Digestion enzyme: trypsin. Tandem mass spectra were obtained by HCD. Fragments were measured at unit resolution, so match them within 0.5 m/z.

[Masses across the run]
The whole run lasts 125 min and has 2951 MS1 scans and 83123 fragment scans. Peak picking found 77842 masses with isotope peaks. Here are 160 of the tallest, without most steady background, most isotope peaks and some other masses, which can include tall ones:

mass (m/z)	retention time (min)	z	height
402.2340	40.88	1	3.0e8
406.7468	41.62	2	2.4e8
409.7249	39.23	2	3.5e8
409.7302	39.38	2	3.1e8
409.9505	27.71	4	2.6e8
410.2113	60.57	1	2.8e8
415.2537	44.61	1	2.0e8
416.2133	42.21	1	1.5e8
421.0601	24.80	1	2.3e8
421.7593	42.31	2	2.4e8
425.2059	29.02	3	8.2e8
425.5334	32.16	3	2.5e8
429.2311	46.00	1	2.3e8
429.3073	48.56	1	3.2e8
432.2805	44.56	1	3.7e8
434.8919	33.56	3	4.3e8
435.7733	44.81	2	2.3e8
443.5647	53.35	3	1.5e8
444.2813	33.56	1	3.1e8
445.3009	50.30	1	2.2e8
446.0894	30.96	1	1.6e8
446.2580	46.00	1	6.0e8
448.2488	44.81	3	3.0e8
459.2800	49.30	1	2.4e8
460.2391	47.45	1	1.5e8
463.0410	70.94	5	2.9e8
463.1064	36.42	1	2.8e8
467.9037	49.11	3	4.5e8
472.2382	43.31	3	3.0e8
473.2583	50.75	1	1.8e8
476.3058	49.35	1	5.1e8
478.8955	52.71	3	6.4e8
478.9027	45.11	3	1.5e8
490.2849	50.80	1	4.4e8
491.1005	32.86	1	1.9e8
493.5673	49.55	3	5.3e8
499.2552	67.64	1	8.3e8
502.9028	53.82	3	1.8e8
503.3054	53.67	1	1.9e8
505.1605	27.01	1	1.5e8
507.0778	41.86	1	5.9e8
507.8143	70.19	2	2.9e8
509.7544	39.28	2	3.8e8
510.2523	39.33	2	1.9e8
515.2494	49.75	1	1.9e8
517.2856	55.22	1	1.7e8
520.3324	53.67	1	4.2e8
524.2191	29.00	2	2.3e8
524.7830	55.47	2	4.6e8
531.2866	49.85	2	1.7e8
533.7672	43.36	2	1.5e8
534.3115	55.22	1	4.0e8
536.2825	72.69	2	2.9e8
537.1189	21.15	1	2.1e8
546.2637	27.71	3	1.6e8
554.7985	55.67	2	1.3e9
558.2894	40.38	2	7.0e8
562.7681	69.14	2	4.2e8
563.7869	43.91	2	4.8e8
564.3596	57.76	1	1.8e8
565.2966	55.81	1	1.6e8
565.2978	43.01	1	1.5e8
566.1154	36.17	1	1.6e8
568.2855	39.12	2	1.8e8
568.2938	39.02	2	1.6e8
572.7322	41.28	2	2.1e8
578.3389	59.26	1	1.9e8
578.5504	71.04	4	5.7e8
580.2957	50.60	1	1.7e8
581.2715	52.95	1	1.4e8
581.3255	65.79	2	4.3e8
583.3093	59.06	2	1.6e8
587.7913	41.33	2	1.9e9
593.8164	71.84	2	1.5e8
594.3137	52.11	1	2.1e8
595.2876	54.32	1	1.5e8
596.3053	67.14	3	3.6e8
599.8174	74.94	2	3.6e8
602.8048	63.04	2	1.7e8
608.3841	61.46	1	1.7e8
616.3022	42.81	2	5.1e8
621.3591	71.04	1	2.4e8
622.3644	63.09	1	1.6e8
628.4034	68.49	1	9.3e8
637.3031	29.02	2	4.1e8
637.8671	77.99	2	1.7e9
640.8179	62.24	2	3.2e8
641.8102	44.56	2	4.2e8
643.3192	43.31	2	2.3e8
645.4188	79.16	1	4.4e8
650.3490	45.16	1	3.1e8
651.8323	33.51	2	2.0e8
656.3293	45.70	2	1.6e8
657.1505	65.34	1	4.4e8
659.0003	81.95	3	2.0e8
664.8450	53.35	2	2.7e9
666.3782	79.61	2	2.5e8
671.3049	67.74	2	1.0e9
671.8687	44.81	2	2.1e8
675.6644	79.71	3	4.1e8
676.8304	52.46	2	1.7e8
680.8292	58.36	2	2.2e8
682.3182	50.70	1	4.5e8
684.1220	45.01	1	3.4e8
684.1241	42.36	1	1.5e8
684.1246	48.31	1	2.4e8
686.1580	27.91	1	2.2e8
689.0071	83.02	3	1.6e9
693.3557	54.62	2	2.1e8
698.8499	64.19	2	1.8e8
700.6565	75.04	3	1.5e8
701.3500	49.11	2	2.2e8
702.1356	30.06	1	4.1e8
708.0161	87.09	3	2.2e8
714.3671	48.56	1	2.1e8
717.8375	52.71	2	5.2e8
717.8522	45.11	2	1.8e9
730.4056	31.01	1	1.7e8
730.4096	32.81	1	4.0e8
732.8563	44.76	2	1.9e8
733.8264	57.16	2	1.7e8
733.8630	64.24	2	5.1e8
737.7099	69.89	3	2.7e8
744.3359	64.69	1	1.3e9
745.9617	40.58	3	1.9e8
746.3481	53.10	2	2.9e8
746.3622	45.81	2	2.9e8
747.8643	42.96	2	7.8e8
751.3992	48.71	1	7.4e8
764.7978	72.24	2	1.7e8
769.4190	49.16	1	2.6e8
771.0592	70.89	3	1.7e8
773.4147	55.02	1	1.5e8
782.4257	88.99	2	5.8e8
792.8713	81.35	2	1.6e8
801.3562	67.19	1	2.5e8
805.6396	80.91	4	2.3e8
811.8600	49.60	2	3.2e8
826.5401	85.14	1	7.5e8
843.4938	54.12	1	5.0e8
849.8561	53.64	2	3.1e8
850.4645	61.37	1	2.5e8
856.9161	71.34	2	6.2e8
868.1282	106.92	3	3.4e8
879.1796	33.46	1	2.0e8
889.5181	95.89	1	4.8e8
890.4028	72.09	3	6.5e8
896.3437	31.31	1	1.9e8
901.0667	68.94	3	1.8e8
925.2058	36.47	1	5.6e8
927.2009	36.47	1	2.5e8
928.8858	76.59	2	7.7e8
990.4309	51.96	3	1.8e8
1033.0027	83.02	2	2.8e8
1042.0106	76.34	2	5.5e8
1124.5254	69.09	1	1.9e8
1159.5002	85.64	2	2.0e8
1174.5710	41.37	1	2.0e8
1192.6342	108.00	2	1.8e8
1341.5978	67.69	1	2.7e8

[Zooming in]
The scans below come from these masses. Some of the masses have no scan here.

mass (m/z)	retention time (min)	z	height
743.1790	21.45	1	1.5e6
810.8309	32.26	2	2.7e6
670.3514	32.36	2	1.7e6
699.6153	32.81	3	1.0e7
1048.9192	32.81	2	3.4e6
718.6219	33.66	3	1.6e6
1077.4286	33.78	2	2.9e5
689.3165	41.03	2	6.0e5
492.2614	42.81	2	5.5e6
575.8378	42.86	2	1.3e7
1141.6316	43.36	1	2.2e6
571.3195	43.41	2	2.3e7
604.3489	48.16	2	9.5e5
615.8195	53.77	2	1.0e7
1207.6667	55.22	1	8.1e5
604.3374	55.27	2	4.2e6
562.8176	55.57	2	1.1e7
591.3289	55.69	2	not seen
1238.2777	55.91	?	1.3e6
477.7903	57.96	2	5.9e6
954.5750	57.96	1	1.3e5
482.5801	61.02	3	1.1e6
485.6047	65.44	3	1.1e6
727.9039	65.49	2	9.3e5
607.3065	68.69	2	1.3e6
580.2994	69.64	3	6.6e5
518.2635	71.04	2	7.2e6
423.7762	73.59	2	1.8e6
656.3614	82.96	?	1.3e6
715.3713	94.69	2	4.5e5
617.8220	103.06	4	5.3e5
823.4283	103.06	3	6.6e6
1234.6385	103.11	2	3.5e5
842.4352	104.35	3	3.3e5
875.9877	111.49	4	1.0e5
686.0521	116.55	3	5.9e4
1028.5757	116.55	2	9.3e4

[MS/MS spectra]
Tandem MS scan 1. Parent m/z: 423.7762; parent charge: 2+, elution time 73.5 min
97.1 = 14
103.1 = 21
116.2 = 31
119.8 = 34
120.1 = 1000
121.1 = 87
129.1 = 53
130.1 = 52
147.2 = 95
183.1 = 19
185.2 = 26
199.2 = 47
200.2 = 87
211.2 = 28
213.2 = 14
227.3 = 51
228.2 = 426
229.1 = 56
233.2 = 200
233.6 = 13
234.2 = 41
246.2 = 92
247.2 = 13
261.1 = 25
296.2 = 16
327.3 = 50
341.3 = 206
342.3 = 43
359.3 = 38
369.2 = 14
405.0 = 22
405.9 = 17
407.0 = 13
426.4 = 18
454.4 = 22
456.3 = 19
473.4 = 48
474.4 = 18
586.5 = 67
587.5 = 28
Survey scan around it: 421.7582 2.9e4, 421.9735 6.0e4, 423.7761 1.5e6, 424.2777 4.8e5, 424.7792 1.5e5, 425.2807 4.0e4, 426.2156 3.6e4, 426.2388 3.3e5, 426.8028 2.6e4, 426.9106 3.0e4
Peptide call: FLINLVK [firm]
Assignments: y2-H2O 228.2; y3-H2O 341.3; a2 233.2; y1 147.2; y2 246.2; y5 586.5; y1-H2O 129.1; y4 473.4; y3 359.3; y5 isotope 587.5; b2 261.1; y4 isotope 474.4

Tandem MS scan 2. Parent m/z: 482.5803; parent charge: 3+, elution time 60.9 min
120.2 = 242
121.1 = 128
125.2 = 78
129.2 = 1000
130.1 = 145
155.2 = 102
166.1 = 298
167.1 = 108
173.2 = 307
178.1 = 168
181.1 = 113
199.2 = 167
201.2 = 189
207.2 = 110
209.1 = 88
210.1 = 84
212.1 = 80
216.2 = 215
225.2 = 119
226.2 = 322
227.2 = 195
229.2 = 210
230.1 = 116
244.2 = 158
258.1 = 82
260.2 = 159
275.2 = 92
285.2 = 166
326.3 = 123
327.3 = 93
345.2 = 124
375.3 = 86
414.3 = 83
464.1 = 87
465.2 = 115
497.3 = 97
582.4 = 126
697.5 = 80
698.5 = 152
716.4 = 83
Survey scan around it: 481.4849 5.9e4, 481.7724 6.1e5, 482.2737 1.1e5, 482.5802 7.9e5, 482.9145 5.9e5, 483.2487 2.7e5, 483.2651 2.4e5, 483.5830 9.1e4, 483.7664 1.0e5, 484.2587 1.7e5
Peptide call: unidentified

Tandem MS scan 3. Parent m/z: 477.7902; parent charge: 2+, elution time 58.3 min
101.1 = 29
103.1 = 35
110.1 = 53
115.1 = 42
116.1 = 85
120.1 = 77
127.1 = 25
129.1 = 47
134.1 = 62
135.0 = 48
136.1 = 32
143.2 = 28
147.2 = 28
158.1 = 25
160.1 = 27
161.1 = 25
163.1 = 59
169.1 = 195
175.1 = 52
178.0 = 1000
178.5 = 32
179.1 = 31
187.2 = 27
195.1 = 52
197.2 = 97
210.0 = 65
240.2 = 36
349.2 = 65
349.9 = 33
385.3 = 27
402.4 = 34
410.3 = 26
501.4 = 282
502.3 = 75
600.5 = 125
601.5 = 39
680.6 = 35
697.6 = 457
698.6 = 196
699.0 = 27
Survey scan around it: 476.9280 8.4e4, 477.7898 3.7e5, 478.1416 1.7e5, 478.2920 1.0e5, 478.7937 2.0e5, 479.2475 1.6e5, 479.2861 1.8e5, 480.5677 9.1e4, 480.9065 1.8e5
Peptide call: GSLPVVNLR [firm]
Assignments: y6 697.6; y4 501.4; y6 isotope 698.6; y5 600.5; y4 isotope 502.3; y1 175.1; y5 isotope 601.5; b3-H2O 240.2; y6-NH3 680.6; y3 402.4; y3-NH3 385.3; b2-H2O 127.1; y1-NH3 158.1

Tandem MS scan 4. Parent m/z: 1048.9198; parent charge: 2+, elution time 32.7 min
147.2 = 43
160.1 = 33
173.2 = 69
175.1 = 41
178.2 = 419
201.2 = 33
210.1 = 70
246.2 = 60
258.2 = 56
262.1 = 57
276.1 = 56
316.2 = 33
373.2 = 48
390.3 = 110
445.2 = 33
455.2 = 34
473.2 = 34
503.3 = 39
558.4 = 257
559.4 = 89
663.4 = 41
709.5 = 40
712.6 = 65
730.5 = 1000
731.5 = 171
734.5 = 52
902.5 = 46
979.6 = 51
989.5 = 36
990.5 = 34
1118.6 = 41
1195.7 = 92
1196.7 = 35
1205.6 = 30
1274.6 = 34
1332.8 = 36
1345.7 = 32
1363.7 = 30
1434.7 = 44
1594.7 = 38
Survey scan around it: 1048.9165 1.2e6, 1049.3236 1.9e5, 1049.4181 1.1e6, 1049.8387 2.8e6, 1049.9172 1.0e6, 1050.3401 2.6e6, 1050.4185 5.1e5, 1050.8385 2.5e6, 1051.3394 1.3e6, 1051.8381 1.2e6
Peptide call: SLDEC[Carbamidomethyl]C[Carbamidomethyl]HSESSAAC[Carbamidomethyl]LNEK [firm]
Assignments: y3 390.3; y11 1195.7; a2 173.2; y2 276.1; y2-H2O 258.2; y6 734.5; y9 979.6; y3-NH3 373.2; b7 902.5; b13 1434.7; y1 147.2; b9 1118.6; y5 663.4; y4 503.3; b14 1594.7; b8 989.5; y12 1332.8; y11 isotope 1196.7; b11-H2O 1274.6; b3 316.2; b2 201.2; b4 445.2; b12-H2O 1345.7; b10 1205.6; b12 1363.7

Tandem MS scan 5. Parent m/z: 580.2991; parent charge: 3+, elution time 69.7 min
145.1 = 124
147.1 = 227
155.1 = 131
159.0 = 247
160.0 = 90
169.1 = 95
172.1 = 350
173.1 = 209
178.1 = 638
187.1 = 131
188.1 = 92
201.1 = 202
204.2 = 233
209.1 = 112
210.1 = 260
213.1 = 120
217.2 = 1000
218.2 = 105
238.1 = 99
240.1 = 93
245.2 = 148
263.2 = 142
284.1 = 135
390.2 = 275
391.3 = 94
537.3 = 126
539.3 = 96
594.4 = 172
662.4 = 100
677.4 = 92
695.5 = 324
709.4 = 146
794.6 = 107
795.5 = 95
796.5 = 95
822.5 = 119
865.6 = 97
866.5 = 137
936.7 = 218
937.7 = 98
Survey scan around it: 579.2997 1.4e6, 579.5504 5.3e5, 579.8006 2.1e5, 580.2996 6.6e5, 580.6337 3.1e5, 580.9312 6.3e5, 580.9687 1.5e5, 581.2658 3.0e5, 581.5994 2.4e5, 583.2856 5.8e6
Peptide call: MLTAEEKAAVTGFWGK [firm]
Assignments: a2 217.2; y6 695.5; y3 390.2; immonium W 159.0; y2 204.2; y1 147.1; y9 936.7; y5 594.4; b2 245.2; y2-NH3 187.1; y4 537.3; y7 794.6; y9 isotope 937.7; y8 865.6; y3 isotope 391.3; y6-H2O 677.4

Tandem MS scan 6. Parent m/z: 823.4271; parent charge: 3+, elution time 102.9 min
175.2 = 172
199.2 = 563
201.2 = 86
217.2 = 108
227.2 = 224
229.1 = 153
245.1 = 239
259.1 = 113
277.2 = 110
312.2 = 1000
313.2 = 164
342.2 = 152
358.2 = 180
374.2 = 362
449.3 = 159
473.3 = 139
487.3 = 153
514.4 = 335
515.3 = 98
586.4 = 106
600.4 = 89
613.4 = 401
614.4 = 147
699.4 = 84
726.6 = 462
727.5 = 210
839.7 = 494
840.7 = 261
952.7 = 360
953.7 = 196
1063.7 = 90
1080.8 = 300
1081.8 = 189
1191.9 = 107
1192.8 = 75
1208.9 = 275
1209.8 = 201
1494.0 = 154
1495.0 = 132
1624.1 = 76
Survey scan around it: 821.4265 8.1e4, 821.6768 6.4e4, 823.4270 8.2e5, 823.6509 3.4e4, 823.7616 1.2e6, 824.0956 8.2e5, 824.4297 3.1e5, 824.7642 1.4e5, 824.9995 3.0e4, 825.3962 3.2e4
Peptide call: ILDEEVFEGDIQQLLLVSDHR [firm]
Assignments: y2 312.2; a2 199.2; y7 839.7; y6 726.6; y5 613.4; y8 952.7; y4 514.4; y9 1080.8; y10 1208.9; y7 isotope 840.7; b2 227.2; y6 isotope 727.5; y10 isotope 1209.8; y8 isotope 953.7; y9 isotope 1081.8; y1 175.2; y13 1494.0; b3 342.2; y5 isotope 614.4; y13 isotope 1495.0; y10-NH3 1191.9; y4 isotope 515.3; y9-NH3 1063.7; b5 600.4; b6 699.4; y10-NH3 isotope 1192.8

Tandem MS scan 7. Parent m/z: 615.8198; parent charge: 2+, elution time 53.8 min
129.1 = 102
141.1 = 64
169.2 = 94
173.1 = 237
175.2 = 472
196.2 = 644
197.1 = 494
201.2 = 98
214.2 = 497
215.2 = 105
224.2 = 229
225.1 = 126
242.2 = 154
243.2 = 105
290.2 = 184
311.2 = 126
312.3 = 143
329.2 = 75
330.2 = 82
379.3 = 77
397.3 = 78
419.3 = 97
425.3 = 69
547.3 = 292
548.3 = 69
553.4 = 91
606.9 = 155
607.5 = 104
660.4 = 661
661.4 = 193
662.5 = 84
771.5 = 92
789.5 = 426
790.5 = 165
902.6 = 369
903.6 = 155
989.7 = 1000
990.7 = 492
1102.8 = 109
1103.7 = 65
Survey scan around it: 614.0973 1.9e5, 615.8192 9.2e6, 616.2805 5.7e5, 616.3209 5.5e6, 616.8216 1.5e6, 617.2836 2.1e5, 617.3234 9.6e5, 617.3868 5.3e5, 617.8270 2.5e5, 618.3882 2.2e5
Peptide call: QLSLELQEDR [firm]
Assignments: y8 989.7; y5 660.4; a2 214.2; y8 isotope 990.7; y1 175.2; y6 789.5; y7 902.6; y4 547.3; b2-H2O 224.2; y5 isotope 661.4; y2 290.2; y6 isotope 790.5; y7 isotope 903.6; parent-H2O++ 606.9; b2 242.2; b3-NH3 312.3; b3-H2O 311.2; y9 1102.8; y3 419.3; y6-H2O 771.5; b5-H2O 553.4; b3 329.2; b4-NH3 425.3; y4 isotope 548.3; y9 isotope 1103.7

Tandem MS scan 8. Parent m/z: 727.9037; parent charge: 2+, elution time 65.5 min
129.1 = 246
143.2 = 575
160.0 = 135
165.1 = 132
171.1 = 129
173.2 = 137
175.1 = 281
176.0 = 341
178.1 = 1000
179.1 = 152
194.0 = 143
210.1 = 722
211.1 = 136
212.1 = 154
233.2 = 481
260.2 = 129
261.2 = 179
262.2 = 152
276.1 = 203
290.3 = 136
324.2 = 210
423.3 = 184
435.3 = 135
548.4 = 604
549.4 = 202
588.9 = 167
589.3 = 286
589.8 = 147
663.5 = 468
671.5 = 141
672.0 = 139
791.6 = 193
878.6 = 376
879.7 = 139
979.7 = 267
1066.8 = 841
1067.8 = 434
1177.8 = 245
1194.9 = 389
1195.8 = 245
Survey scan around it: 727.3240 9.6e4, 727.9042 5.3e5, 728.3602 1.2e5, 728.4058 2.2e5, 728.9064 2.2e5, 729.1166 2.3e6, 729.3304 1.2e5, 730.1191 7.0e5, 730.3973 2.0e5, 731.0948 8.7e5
Peptide call: LFQSTSKDLLFR [firm]
Assignments: y9 1066.8; y4 548.4; a2 233.2; y5 663.5; y9 isotope 1067.8; y10 1194.9; y7 878.6; y1 175.1; y8 979.7; y10 isotope 1195.8; y6 791.6; b2 261.2; y11++ 671.5; y7 isotope 879.7; y3 435.3

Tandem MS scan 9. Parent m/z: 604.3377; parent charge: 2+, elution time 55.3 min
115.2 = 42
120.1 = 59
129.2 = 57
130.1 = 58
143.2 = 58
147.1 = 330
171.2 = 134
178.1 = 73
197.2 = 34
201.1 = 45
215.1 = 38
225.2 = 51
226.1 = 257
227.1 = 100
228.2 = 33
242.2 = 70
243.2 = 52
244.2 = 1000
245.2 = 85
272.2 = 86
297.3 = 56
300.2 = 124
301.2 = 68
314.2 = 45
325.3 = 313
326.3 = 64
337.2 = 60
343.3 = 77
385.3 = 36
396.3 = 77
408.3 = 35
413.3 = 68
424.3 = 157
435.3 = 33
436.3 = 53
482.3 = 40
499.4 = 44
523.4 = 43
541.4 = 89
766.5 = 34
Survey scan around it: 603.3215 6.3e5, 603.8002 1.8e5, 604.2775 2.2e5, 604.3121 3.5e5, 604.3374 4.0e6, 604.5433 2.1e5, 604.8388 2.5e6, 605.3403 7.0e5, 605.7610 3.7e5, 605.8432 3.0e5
Peptide call: VAELQPQVVPQ [firm]
Assignments: y2 244.2; y1 147.1; y3-H2O 325.3; y2-H2O 226.1; y4-H2O 424.3; b2 171.2; b3 300.2; b5 541.4; a3 272.2; y3 343.3; b4 413.3; a2 143.2; y1-NH3 130.1; y1-H2O 129.2; b5-H2O 523.4; a4 385.3; b7 766.5

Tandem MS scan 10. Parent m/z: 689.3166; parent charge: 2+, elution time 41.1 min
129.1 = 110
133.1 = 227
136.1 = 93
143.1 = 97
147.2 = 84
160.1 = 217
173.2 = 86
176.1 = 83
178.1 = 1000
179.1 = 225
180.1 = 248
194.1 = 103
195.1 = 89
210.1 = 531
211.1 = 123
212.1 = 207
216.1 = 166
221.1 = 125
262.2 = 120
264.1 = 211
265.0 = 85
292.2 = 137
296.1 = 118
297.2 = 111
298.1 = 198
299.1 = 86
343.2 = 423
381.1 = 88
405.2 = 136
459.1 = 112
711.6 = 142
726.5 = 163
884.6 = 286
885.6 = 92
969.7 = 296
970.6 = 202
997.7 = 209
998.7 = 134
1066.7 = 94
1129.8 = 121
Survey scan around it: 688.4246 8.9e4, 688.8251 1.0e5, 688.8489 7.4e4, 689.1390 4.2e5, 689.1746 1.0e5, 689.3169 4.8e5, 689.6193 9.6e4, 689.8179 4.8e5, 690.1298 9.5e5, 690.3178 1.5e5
Peptide call: RADPSAQTGIC[Carbamidomethyl]MA [good]
Assignments: b2-H2O 210.1; b3 343.2; b9 884.6; b10 997.7; b7 726.5; b10 isotope 998.7; y2 221.1; a1 129.1; b9 isotope 885.6; y3 381.1

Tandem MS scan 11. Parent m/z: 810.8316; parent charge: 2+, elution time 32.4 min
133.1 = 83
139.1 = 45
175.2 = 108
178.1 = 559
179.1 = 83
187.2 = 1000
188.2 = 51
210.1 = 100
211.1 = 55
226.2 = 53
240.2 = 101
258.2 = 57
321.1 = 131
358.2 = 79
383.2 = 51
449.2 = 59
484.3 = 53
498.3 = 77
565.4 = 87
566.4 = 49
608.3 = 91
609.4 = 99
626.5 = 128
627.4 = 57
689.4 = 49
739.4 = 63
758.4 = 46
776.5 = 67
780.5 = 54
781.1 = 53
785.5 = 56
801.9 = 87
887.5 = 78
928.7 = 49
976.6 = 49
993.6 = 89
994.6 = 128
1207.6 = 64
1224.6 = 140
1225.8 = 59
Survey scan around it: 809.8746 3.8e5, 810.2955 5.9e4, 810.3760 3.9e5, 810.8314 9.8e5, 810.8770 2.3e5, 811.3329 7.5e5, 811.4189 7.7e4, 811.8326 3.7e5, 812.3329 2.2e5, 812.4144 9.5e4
Peptide call: C[Carbamidomethyl]C[Carbamidomethyl]QSNGC[Carbamidomethyl]NKDPLPA [fair]
Assignments: y2 187.2; b10 1224.6; b2 321.1; parent-H2O++ 801.9; a1 133.1; b10-NH3 1207.6; b3 449.2; b10 isotope 1225.8; b6-H2O 689.4

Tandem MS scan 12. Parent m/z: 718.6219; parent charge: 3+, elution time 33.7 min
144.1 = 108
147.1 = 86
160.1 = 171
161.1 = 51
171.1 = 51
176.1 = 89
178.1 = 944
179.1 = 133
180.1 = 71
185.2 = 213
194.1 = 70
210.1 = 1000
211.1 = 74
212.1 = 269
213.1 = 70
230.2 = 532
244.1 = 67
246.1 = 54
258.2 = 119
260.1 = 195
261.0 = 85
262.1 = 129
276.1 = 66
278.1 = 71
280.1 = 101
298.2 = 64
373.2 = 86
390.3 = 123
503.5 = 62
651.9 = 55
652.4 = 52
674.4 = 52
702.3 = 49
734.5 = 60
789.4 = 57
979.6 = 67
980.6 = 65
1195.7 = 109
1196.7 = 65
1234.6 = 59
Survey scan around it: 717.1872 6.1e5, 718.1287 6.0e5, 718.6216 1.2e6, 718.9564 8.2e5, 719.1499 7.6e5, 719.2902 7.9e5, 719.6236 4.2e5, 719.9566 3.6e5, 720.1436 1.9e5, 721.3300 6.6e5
Compared with scan 4, the neutral mass is about 57.02 Da heavier. The peaks in common include scan 4's y1, y2, y3, y4, y6, y9 and y11. Shifted by that mass: scan 4's b2 to 258.2, b3 to 373.2.
Peptide call: [Carbamidomethyl]-SLDEC[Carbamidomethyl]C[Carbamidomethyl]HSESSAAC[Carbamidomethyl]LNEK [fair]
Assignments: b3-H2O++ 178.1; a2 230.2; y3 390.3; b2 258.2; y11 1195.7; y1 147.1; b3 373.2; y9 979.6; y2 276.1; y11 isotope 1196.7; y4 503.5; y6 734.5

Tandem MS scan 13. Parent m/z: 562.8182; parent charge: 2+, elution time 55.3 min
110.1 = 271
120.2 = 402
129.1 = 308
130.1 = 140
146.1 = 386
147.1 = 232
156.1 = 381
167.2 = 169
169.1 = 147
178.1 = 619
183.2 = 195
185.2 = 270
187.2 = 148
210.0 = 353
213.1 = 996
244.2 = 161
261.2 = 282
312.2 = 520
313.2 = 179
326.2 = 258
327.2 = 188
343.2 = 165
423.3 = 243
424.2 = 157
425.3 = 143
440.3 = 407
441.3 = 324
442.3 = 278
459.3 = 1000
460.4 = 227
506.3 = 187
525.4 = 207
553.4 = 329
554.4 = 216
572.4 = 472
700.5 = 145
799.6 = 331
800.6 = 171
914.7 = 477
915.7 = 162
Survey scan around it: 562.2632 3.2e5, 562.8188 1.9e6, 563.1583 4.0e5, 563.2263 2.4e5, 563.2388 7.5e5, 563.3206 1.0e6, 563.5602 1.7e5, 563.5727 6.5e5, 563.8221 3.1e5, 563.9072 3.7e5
Peptide call: LPDVQLPTNK [firm]
Assignments: y4 459.3; y8 914.7; y5 572.4; y7 799.6; b5 553.4; y1-H2O 129.1; y2 261.2; b3 326.2; y1 147.1; y4 isotope 460.4; a5 525.4; a2 183.2; y9++ 506.3; y7 isotope 800.6; y8 isotope 915.7; y2-NH3 244.2; y6 700.5; b4 425.3

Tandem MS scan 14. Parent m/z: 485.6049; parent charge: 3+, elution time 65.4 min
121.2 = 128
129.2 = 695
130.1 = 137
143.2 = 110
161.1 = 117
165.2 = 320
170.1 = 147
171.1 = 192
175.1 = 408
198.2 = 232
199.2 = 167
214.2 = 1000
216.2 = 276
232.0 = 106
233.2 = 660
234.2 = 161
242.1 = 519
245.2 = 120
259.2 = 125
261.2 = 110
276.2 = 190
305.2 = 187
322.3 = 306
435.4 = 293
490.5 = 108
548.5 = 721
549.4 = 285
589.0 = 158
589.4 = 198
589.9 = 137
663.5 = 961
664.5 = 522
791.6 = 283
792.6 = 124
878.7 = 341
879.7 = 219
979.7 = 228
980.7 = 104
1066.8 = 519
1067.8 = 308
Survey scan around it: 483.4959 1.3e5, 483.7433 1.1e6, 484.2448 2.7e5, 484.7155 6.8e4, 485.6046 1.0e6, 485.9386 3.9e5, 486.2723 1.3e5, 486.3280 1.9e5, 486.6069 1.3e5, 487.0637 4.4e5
The same neutral mass as scan 8, at another charge and at about the same time. Shared peaks include scan 8's y1, y3, y4, y5, y6, y7, y8 and y9.
Peptide call: LFQSTSKDLLFR [firm]
Assignments: y5 663.5; y4 548.5; a2 233.2; y5 isotope 664.5; y9 1066.8; y1 175.1; y7 878.7; y9 isotope 1067.8; y2 322.3; y3 435.4; y6 791.6; y8 979.7; y7 isotope 879.7; y2-NH3 305.2; y10-H2O++ 589.0; b2 261.2; y8++ 490.5; y8 isotope 980.7

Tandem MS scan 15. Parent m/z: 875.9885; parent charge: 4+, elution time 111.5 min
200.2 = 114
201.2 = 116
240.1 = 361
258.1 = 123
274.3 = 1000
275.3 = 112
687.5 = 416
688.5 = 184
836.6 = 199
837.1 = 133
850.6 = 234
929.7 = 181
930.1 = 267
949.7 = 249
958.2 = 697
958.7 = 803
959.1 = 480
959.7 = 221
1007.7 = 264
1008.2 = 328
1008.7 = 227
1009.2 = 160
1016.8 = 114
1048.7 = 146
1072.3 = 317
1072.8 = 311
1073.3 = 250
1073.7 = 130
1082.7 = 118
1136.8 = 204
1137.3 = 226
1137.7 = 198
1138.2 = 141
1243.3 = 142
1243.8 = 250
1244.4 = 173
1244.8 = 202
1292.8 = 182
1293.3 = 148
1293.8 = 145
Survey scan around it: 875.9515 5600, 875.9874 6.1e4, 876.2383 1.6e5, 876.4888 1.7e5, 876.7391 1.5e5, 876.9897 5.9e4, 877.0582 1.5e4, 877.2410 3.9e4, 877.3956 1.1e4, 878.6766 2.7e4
Peptide call: ASVISLFAKVNVEEVGGEALGRLLVVYPWTQR [tentative]; or ASVLSLFAKVNVEEVGGEALGRLLVVYPWTQR [tentative]
Leucine and isoleucine cannot be told apart here.
Assignments under the best match: y17++ 958.2; y5 687.5; y19++ 1072.3; y18++ or b20++ 1007.7; y7 949.7; y6 850.6; y20++ 1136.8; y14++ 836.6; y5 isotope 688.5; y23++ 1292.8; y16++ 929.7; y8 1048.7; y22++ 1243.3; b3 258.1; b10 1016.8

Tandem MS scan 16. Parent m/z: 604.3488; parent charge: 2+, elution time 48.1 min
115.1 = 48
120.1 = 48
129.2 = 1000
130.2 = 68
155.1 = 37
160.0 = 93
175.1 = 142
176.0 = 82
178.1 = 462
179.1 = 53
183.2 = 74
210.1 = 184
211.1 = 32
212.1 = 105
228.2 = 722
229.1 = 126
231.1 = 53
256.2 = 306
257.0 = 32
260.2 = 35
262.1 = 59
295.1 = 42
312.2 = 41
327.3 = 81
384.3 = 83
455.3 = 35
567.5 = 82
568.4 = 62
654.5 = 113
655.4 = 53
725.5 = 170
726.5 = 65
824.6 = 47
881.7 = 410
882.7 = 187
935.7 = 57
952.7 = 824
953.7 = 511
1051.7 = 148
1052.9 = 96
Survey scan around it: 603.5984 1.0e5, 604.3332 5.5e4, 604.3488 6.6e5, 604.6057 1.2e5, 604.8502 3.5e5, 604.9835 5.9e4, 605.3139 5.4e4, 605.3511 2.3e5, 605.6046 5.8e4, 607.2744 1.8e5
Peptide call: [Carbamidomethyl]-VVAGVASALAHR [fair]
Assignments: a1 129.2; y10 952.7; a2 228.2; y10 isotope 953.7; y9 881.7; b2 256.2; y9 isotope 882.7; y7 725.5; y11 1051.7; y1 175.1; y6 654.5; y11 isotope 1052.9; b4 384.3; y5 567.5; b3 327.3; y7 isotope 726.5; y10-NH3 935.7; y6 isotope 655.4; y8 824.6; y2 312.2; a5 455.3

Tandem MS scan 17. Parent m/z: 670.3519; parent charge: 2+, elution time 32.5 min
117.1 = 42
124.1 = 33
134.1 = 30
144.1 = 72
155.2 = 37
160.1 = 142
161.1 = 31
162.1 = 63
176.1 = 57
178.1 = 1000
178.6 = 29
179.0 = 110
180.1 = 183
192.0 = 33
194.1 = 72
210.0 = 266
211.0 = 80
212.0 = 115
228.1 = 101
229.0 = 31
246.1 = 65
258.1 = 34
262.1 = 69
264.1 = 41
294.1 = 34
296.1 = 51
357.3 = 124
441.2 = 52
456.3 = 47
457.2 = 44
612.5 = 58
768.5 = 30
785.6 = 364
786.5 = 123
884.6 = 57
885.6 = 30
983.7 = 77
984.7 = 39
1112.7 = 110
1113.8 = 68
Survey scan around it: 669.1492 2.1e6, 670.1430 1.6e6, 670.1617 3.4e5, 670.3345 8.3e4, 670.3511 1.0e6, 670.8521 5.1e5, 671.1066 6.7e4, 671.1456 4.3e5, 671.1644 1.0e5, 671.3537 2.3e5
Peptide call: VQEVVPNSPSQR [good]
Assignments: y7 785.6; b3 357.3; y7 isotope 786.5; y10 1112.7; b2 228.1; y9 983.7; y10 isotope 1113.8; y8 884.6; b4 456.3; y9 isotope 984.7; y8 isotope 885.6; y7-NH3 768.5

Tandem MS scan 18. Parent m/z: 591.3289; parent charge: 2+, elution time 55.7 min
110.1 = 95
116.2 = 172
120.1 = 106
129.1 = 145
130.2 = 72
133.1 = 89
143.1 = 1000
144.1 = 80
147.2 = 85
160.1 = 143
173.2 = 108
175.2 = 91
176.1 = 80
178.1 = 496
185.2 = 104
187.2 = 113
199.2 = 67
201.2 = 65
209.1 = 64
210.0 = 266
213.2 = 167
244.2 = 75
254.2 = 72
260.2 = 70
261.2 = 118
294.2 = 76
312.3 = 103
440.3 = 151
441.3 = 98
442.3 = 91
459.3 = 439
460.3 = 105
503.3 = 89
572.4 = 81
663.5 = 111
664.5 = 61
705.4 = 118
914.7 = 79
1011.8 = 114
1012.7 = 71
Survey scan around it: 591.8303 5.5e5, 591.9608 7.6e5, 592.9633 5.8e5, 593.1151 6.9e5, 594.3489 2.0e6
Compared with scan 13, this peptide measures about 57.02 Da heavier. Recurring here: scan 13's y1, y2, y4, y5 and y8.
Peptide call: [Carbamidomethyl]-LPDVQLPTNK [good]
Assignments: a1 143.1; y4 459.3; y1-H2O 129.1; b6-H2O 705.4; y2 261.2; y9 1011.8; y4 isotope 460.3; y1 147.2; y5 572.4; y8 914.7; y2-NH3 244.2; y9 isotope 1012.7

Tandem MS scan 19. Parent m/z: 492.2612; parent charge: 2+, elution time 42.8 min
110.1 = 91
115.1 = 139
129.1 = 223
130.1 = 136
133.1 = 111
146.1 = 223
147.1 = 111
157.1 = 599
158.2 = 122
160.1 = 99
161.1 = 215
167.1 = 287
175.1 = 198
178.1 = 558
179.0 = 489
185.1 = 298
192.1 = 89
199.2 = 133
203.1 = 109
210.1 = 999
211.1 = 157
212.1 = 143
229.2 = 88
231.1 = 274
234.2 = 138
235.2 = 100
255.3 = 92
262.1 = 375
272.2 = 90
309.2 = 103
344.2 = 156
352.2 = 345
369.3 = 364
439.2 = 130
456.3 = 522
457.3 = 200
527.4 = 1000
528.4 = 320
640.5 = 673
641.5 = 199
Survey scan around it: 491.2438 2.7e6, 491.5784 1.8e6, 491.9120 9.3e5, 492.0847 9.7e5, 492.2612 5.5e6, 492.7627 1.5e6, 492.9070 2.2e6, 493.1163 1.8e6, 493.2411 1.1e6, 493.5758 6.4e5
Peptide call: DDILASPPR [firm]
Assignments: y5 527.4; y6 640.5; y1-H2O 157.1; y4 456.3; y3 369.3; b2 231.1; y6 isotope 641.5; y1 175.1; b3 344.2; b4-H2O or y4-NH3 439.2; a2 203.1; y2-NH3 or y5-H2O++ 255.3; y2 272.2

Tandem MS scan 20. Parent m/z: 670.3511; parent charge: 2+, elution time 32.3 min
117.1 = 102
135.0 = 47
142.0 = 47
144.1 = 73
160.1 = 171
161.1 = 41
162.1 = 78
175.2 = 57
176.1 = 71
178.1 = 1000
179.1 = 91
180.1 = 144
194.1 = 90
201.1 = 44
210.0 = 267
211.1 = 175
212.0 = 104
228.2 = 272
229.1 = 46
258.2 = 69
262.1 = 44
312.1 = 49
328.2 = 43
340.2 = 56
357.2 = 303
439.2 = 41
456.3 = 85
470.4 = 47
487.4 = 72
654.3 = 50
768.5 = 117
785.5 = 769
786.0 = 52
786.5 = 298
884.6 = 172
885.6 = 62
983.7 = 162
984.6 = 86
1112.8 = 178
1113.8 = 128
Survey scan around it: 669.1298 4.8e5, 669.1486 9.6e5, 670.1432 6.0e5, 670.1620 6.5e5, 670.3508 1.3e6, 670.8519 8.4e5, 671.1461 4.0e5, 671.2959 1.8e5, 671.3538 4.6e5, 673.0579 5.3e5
The same precursor as scan 17 and at about the same time. Recurring here: that scan's b2, b3, b4, y7, y8, y9 and y10.
Peptide call: VQEVVPNSPSQR [firm]
Assignments: y7 785.5; b3 357.2; b2 228.2; y10 1112.8; y8 884.6; y9 983.7; y10 isotope 1113.8; y7-NH3 768.5; y9 isotope 984.6; b4 456.3; y4 487.4; y8 isotope 885.6; y1 175.2; b3-NH3 340.2; y4-NH3 470.4; b4-NH3 439.2

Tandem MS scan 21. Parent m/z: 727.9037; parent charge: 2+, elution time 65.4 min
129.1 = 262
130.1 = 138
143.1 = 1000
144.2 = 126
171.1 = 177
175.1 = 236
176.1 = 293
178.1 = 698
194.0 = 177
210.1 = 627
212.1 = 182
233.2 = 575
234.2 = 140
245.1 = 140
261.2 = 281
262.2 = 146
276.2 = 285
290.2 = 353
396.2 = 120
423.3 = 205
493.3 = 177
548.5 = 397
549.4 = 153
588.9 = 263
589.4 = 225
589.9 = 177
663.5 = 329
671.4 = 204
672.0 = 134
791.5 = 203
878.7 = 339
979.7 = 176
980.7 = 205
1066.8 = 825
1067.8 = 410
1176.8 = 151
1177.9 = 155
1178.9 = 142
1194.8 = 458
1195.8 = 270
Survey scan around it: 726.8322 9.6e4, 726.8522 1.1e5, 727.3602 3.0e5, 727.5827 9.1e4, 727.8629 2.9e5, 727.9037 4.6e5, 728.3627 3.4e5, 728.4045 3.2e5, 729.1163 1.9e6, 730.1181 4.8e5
Same precursor as scan 8 and at about the same time. Shared peaks include scan 8's y4, y5, y6, y7, y8, y9, y10 and y11++.
Peptide call: LFQSTSKDLLFR [firm]
Assignments: y9 1066.8; a2 233.2; y10 1194.8; y9 isotope 1067.8; y4 548.5; y7 878.7; y5 663.5; b2 261.2; y10 isotope 1195.8; y1 175.1; y11++ 671.4; y6 791.5; y8 979.7; y10-H2O 1176.8

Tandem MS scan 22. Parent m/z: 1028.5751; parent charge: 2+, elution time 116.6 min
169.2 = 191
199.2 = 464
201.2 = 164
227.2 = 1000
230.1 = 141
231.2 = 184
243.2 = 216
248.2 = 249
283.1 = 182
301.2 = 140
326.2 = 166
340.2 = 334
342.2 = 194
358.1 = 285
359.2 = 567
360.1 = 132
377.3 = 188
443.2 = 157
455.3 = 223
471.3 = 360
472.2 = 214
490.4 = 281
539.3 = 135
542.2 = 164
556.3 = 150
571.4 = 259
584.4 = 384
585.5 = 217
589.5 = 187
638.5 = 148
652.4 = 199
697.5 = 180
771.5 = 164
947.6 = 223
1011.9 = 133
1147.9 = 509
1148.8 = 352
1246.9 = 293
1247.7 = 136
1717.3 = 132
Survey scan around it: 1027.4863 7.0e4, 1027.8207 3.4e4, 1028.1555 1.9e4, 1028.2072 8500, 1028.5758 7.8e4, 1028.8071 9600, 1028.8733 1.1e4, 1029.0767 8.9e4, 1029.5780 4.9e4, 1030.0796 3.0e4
Peptide call: LLLLDELVSLENDVIETK [firm]
Assignments: b2 227.2; y3-H2O 359.2; y10 1147.9; a2 199.2; y10 isotope 1148.8; b3 340.2; y11 1246.9; y4 490.4; y5-H2O 571.4; y2 248.2; y8 947.6; y3 377.3; y5 589.5; y2-NH3 231.2; b6 697.5; y2-H2O 230.1; y11 isotope 1247.7; y3-H2O isotope 360.1; y15 1717.3

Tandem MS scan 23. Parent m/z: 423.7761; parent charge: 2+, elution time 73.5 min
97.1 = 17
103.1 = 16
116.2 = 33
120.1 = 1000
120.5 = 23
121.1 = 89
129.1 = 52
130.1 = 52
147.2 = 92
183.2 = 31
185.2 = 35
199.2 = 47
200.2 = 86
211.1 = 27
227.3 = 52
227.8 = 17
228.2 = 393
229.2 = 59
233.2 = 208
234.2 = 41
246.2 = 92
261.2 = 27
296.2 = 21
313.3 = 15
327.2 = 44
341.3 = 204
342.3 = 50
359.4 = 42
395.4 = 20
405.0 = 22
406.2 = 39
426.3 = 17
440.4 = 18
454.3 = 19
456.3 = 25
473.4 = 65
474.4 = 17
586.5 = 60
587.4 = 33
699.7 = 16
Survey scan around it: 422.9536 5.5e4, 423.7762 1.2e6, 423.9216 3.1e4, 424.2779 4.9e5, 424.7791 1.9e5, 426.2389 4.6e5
The same precursor as scan 1 and at about the same time. The peaks in common include scan 1's b2, y1, y2, y3, y4 and y5.
Peptide call: FLINLVK [firm]
Assignments: y2-H2O 228.2; a2 233.2; y3-H2O 341.3; y1 147.2; y2 246.2; y4 473.4; y5 586.5; y1-NH3 130.1; y1-H2O 129.1; y3 359.4; b2 261.2; y4-NH3 456.3; y4 isotope 474.4

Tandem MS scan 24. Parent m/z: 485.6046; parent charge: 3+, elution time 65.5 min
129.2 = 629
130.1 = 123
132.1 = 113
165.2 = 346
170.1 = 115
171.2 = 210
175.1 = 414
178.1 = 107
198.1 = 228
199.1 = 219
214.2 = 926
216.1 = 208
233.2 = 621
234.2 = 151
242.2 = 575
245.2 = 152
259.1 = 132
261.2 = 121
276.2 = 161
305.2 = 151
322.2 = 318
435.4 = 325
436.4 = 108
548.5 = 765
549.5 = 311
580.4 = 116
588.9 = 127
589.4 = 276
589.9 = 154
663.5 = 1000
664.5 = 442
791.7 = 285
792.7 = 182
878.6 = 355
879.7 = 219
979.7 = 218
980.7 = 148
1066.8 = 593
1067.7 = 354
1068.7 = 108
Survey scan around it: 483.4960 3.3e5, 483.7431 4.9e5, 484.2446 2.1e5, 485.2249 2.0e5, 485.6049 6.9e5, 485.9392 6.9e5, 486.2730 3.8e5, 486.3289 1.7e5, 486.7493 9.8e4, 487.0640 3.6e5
The same neutral mass as scan 8, at another charge and at about the same time. The peaks in common include scan 8's y1, y3, y4, y5, y6, y7, y8 and y9.
Peptide call: LFQSTSKDLLFR [firm]
Assignments: y5 663.5; y4 548.5; a2 233.2; y9 1066.8; y1 175.1; y7 878.6; y9 isotope 1067.7; y3 435.4; y2 322.2; y4 isotope 549.5; y6 791.7; y7 isotope 879.7; y8 979.7; y6 isotope 792.7; y2-NH3 305.2; y8 isotope 980.7; b2 261.2; y3 isotope 436.4

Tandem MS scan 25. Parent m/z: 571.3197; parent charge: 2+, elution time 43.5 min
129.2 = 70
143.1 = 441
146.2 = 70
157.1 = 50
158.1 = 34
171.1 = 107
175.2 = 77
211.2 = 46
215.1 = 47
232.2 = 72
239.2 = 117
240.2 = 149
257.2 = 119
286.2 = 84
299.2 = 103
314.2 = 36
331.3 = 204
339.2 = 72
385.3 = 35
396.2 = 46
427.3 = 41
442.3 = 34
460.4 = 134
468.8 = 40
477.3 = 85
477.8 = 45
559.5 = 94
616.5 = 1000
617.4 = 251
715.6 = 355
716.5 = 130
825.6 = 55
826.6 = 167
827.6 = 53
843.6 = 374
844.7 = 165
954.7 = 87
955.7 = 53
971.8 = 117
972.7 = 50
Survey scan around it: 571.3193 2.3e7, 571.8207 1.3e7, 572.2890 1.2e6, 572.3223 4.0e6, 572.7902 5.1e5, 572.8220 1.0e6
Peptide call: GIQQVGVEVGR [firm]
Assignments: y6 616.5; a2 143.1; y8 843.6; y7 715.6; y6 isotope 617.4; y3 331.3; y8-NH3 826.6; y8 isotope 844.7; y4 460.4; y7 isotope 716.5; y9 971.8; b2 171.1; b3 299.2; y5 559.5; y9-NH3 954.7; y9-H2O++ 477.3; y1 175.2; y2 232.2; y8-H2O 825.6; y9-NH3 isotope 955.7; y8-NH3 isotope 827.6; y9 isotope 972.7; y1-H2O 157.1; y2-NH3 215.1; b4 427.3; y3-NH3 314.2; y4-H2O 442.3

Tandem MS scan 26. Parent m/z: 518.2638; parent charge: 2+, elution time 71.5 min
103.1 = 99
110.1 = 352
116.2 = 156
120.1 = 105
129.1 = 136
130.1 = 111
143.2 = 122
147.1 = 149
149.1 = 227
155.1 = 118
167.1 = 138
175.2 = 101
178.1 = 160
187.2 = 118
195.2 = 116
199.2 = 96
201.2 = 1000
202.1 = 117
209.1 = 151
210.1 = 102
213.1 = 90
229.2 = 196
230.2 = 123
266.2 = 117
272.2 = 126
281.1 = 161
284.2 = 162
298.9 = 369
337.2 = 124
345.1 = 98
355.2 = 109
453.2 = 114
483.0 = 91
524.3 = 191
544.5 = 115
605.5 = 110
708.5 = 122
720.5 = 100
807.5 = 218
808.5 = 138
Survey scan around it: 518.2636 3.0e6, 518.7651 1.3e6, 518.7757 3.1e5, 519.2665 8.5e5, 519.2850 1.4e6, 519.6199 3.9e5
Peptide call: DLSDLHAHK [firm]
Assignments: a2 201.2; immonium H 110.1; y7 807.5; b2 229.2; y2 284.2; y1 147.1; y7 isotope 808.5; y1-H2O 129.1; y3-H2O 337.2; y2-H2O 266.2; b5 544.5; y5 605.5; y3 355.2; y6 720.5

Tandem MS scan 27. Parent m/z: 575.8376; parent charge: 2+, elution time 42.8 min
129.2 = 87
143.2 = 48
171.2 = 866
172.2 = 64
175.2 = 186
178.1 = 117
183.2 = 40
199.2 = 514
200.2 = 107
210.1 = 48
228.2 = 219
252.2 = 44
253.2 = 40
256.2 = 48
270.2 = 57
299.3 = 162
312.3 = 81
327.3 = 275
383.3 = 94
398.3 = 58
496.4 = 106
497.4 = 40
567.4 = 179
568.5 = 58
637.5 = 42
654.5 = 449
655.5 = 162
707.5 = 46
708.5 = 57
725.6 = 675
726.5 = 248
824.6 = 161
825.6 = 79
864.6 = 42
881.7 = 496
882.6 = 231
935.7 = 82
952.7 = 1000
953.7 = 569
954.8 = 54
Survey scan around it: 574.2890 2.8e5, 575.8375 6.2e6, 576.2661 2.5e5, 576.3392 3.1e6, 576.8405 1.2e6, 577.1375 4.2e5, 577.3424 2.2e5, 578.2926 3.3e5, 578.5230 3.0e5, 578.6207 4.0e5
Peptide call: VVAGVASALAHR [firm]
Assignments: y10 952.7; a2 171.2; y7 725.6; y10 isotope 953.7; b2 199.2; y9 881.7; y6 654.5; b4 327.3; y7 isotope 726.5; y9 isotope 882.6; y1 175.2; y5 567.4; a4 299.3; y8 824.6; y4 496.4; y3 383.3; y10-NH3 935.7; y2 312.3; y8 isotope 825.6; a5 398.3; y5 isotope 568.5; b3 270.2; y7-NH3 708.5; y7-H2O 707.5; b3-H2O 252.2; y9-NH3 864.6; b6 497.4

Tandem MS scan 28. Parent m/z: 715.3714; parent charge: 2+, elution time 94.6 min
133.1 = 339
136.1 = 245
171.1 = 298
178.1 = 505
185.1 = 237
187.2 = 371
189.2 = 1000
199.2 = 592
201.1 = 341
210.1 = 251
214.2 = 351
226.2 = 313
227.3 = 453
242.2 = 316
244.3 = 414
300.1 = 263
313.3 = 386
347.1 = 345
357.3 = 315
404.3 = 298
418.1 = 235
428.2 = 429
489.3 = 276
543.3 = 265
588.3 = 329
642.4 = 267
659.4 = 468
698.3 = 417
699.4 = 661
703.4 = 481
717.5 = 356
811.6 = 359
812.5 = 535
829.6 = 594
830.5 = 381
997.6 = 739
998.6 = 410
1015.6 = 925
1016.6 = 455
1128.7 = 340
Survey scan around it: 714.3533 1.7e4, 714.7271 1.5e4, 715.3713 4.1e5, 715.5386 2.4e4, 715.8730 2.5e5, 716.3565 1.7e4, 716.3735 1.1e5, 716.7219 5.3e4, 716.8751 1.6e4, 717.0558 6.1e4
Peptide call: QLAC[Carbamidomethyl]GEGLADLIIG [firm]
Assignments: y2 189.2; b10 1015.6; b8 829.6; b6 659.4; b10 isotope 1016.6; b3 313.3; b8 isotope 830.5; a2 214.2; b11 1128.7; b2 242.2; y2-H2O 171.1; b6-NH3 642.4

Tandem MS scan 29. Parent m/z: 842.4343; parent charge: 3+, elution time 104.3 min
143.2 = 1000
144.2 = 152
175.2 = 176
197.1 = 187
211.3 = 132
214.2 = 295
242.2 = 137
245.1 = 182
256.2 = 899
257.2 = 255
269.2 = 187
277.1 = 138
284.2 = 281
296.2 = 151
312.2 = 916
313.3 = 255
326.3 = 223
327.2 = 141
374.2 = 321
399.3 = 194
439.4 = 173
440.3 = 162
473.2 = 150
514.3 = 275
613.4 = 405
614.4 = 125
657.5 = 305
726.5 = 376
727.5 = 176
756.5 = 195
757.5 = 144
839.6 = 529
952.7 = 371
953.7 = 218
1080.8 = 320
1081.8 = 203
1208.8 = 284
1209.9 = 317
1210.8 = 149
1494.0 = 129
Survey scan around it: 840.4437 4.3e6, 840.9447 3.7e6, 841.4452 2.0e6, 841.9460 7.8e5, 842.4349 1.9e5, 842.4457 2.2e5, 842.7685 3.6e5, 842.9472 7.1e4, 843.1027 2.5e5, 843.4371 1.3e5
Compared with scan 6, the neutral mass is about 57.02 Da heavier. The peaks in common include scan 6's y4, y5, y6, y7, y8, y9, y10 and y13. Shifted by that mass: that scan's b2 to 284.2, b3 to 399.3, b5 to 657.5, b6 to 756.5.
Peptide call: [Carbamidomethyl]-ILDEEVFEGDIQQLLLVSDHR [fair]
Assignments: a1 143.2; y2 312.2; a2 256.2; y7 839.6; y5 613.4; y6 726.5; y8 952.7; y9 1080.8; b5 657.5; y3++ 214.2; y10 1208.8; b2 284.2; y4 514.3; y8 isotope 953.7; y9 isotope 1081.8; b6 756.5; b3 399.3; y1 175.2; y6 isotope 727.5; y13 1494.0; y5 isotope 614.4

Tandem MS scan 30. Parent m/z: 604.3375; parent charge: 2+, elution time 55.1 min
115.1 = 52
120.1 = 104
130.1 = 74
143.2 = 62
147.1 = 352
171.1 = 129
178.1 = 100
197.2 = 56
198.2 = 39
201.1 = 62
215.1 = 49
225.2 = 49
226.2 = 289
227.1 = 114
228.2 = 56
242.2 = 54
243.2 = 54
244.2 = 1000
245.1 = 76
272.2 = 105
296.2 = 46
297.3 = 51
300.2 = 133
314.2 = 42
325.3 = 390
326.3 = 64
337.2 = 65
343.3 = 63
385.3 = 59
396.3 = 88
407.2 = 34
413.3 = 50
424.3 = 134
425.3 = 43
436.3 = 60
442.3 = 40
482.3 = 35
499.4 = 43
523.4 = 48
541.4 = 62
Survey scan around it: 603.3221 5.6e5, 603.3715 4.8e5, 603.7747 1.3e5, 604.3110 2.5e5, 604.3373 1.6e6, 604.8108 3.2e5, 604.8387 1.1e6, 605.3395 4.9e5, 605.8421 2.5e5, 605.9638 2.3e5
Same precursor as scan 9 and at about the same time. Shared peaks include scan 9's b2, b3, b4, b5, y1, y2 and y3.
Peptide call: VAELQPQVVPQ [firm]
Assignments: y2 244.2; y3-H2O 325.3; y1 147.1; y2-H2O 226.2; y4-H2O 424.3; b3 300.2; b2 171.1; a3 272.2; b4-NH3 396.3; y1-NH3 130.1; y3 343.3; a2 143.2; b5 541.4; a4 385.3; b4 413.3; b5-H2O 523.4; y4 442.3

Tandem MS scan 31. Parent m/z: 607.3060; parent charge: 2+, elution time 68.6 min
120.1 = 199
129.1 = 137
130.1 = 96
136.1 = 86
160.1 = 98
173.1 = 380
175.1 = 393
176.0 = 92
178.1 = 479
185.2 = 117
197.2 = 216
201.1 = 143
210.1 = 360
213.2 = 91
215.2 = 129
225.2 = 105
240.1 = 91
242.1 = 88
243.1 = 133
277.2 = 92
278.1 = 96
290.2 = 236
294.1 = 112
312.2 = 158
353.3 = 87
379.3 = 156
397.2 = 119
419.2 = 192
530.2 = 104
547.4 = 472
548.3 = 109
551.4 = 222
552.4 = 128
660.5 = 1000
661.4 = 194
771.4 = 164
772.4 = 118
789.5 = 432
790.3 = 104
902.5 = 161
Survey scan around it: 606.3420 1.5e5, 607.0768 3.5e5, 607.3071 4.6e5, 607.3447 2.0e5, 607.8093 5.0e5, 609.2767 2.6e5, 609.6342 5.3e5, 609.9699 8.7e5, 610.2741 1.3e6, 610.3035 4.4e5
Compared with scan 7, the neutral mass is about 17.03 Da lighter. Shared peaks include scan 7's y1, y2, y3, y4, y5, y6 and y7. Shifted by that mass: that scan's b2 to 225.2, b3 to 312.2.
Peptide call: [Gln->pyro-Glu]-QLSLELQEDR [firm]
Assignments: y5 660.5; y4 547.4; y6 789.5; y1 175.1; y2 290.2; a2 197.2; y5 isotope 661.4; y3 419.2; y6-H2O 771.4; y7 902.5; b3 312.2; a4 397.2; b3-H2O 294.1; y4 isotope 548.3; b2 225.2

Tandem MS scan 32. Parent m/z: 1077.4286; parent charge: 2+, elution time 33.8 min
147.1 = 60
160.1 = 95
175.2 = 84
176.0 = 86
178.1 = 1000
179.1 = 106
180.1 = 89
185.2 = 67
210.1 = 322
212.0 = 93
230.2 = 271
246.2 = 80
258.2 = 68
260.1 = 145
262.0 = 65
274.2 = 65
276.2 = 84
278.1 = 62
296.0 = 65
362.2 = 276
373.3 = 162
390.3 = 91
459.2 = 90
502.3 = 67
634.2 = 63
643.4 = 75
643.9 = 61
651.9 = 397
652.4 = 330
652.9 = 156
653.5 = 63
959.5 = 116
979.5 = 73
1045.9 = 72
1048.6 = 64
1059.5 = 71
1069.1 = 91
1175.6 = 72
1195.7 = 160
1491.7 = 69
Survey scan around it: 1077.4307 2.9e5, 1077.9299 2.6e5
Relative to scan 4, the neutral mass is about 57.02 Da heavier. The peaks in common include scan 4's y1, y2, y3, y9 and y11. Moved by the same mass: that scan's b3 to 373.3, b4 to 502.3, b7 to 959.5, b9 to 1175.6, b13 to 1491.7.
Peptide call: [Carbamidomethyl]-SLDEC[Carbamidomethyl]C[Carbamidomethyl]HSESSAAC[Carbamidomethyl]LNEK [fair]
Assignments: a2 230.2; b3 373.3; y11 1195.7; b7 959.5; y3 390.3; y2 276.2; y9 979.5; b9 1175.6; b13 1491.7; b4 502.3; a5 634.2; y1 147.1

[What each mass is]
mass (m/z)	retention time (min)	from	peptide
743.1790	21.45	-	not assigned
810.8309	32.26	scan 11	C[Carbamidomethyl]C[Carbamidomethyl]QSNGC[Carbamidomethyl]NKDPLPA (uncertain)
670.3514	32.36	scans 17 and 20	VQEVVPNSPSQR
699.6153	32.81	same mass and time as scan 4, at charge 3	SLDEC[Carbamidomethyl]C[Carbamidomethyl]HSESSAAC[Carbamidomethyl]LNEK
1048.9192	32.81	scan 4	SLDEC[Carbamidomethyl]C[Carbamidomethyl]HSESSAAC[Carbamidomethyl]LNEK
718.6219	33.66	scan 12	[Carbamidomethyl]-SLDEC[Carbamidomethyl]C[Carbamidomethyl]HSESSAAC[Carbamidomethyl]LNEK (uncertain)
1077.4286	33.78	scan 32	[Carbamidomethyl]-SLDEC[Carbamidomethyl]C[Carbamidomethyl]HSESSAAC[Carbamidomethyl]LNEK (uncertain)
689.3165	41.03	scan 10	RADPSAQTGIC[Carbamidomethyl]MA
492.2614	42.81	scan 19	DDILASPPR
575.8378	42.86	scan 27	VVAGVASALAHR
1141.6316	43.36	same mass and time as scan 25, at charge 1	GIQQVGVEVGR
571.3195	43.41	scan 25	GIQQVGVEVGR
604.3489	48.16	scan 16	[Carbamidomethyl]-VVAGVASALAHR (uncertain)
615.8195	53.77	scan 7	QLSLELQEDR
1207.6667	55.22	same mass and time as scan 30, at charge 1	VAELQPQVVPQ
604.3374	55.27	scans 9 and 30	VAELQPQVVPQ
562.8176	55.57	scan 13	LPDVQLPTNK
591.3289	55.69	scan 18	[Carbamidomethyl]-LPDVQLPTNK
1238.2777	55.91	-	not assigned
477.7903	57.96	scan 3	GSLPVVNLR
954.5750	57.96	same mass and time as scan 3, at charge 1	GSLPVVNLR
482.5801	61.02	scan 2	not assigned
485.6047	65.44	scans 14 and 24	LFQSTSKDLLFR
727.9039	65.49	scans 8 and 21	LFQSTSKDLLFR
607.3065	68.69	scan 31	[Gln->pyro-Glu]-QLSLELQEDR
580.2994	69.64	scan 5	MLTAEEKAAVTGFWGK
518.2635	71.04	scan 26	DLSDLHAHK
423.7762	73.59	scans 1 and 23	FLINLVK
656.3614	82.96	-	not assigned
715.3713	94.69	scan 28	QLAC[Carbamidomethyl]GEGLADLIIG
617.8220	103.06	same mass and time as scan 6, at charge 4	ILDEEVFEGDIQQLLLVSDHR
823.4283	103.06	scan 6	ILDEEVFEGDIQQLLLVSDHR
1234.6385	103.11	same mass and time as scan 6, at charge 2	ILDEEVFEGDIQQLLLVSDHR
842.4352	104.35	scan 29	[Carbamidomethyl]-ILDEEVFEGDIQQLLLVSDHR (uncertain)
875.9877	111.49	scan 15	ASVISLFAKVNVEEVGGEALGRLLVVYPWTQR (I or L uncertain)
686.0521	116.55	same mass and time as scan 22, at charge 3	LLLLDELVSLENDVIETK
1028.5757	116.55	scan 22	LLLLDELVSLENDVIETK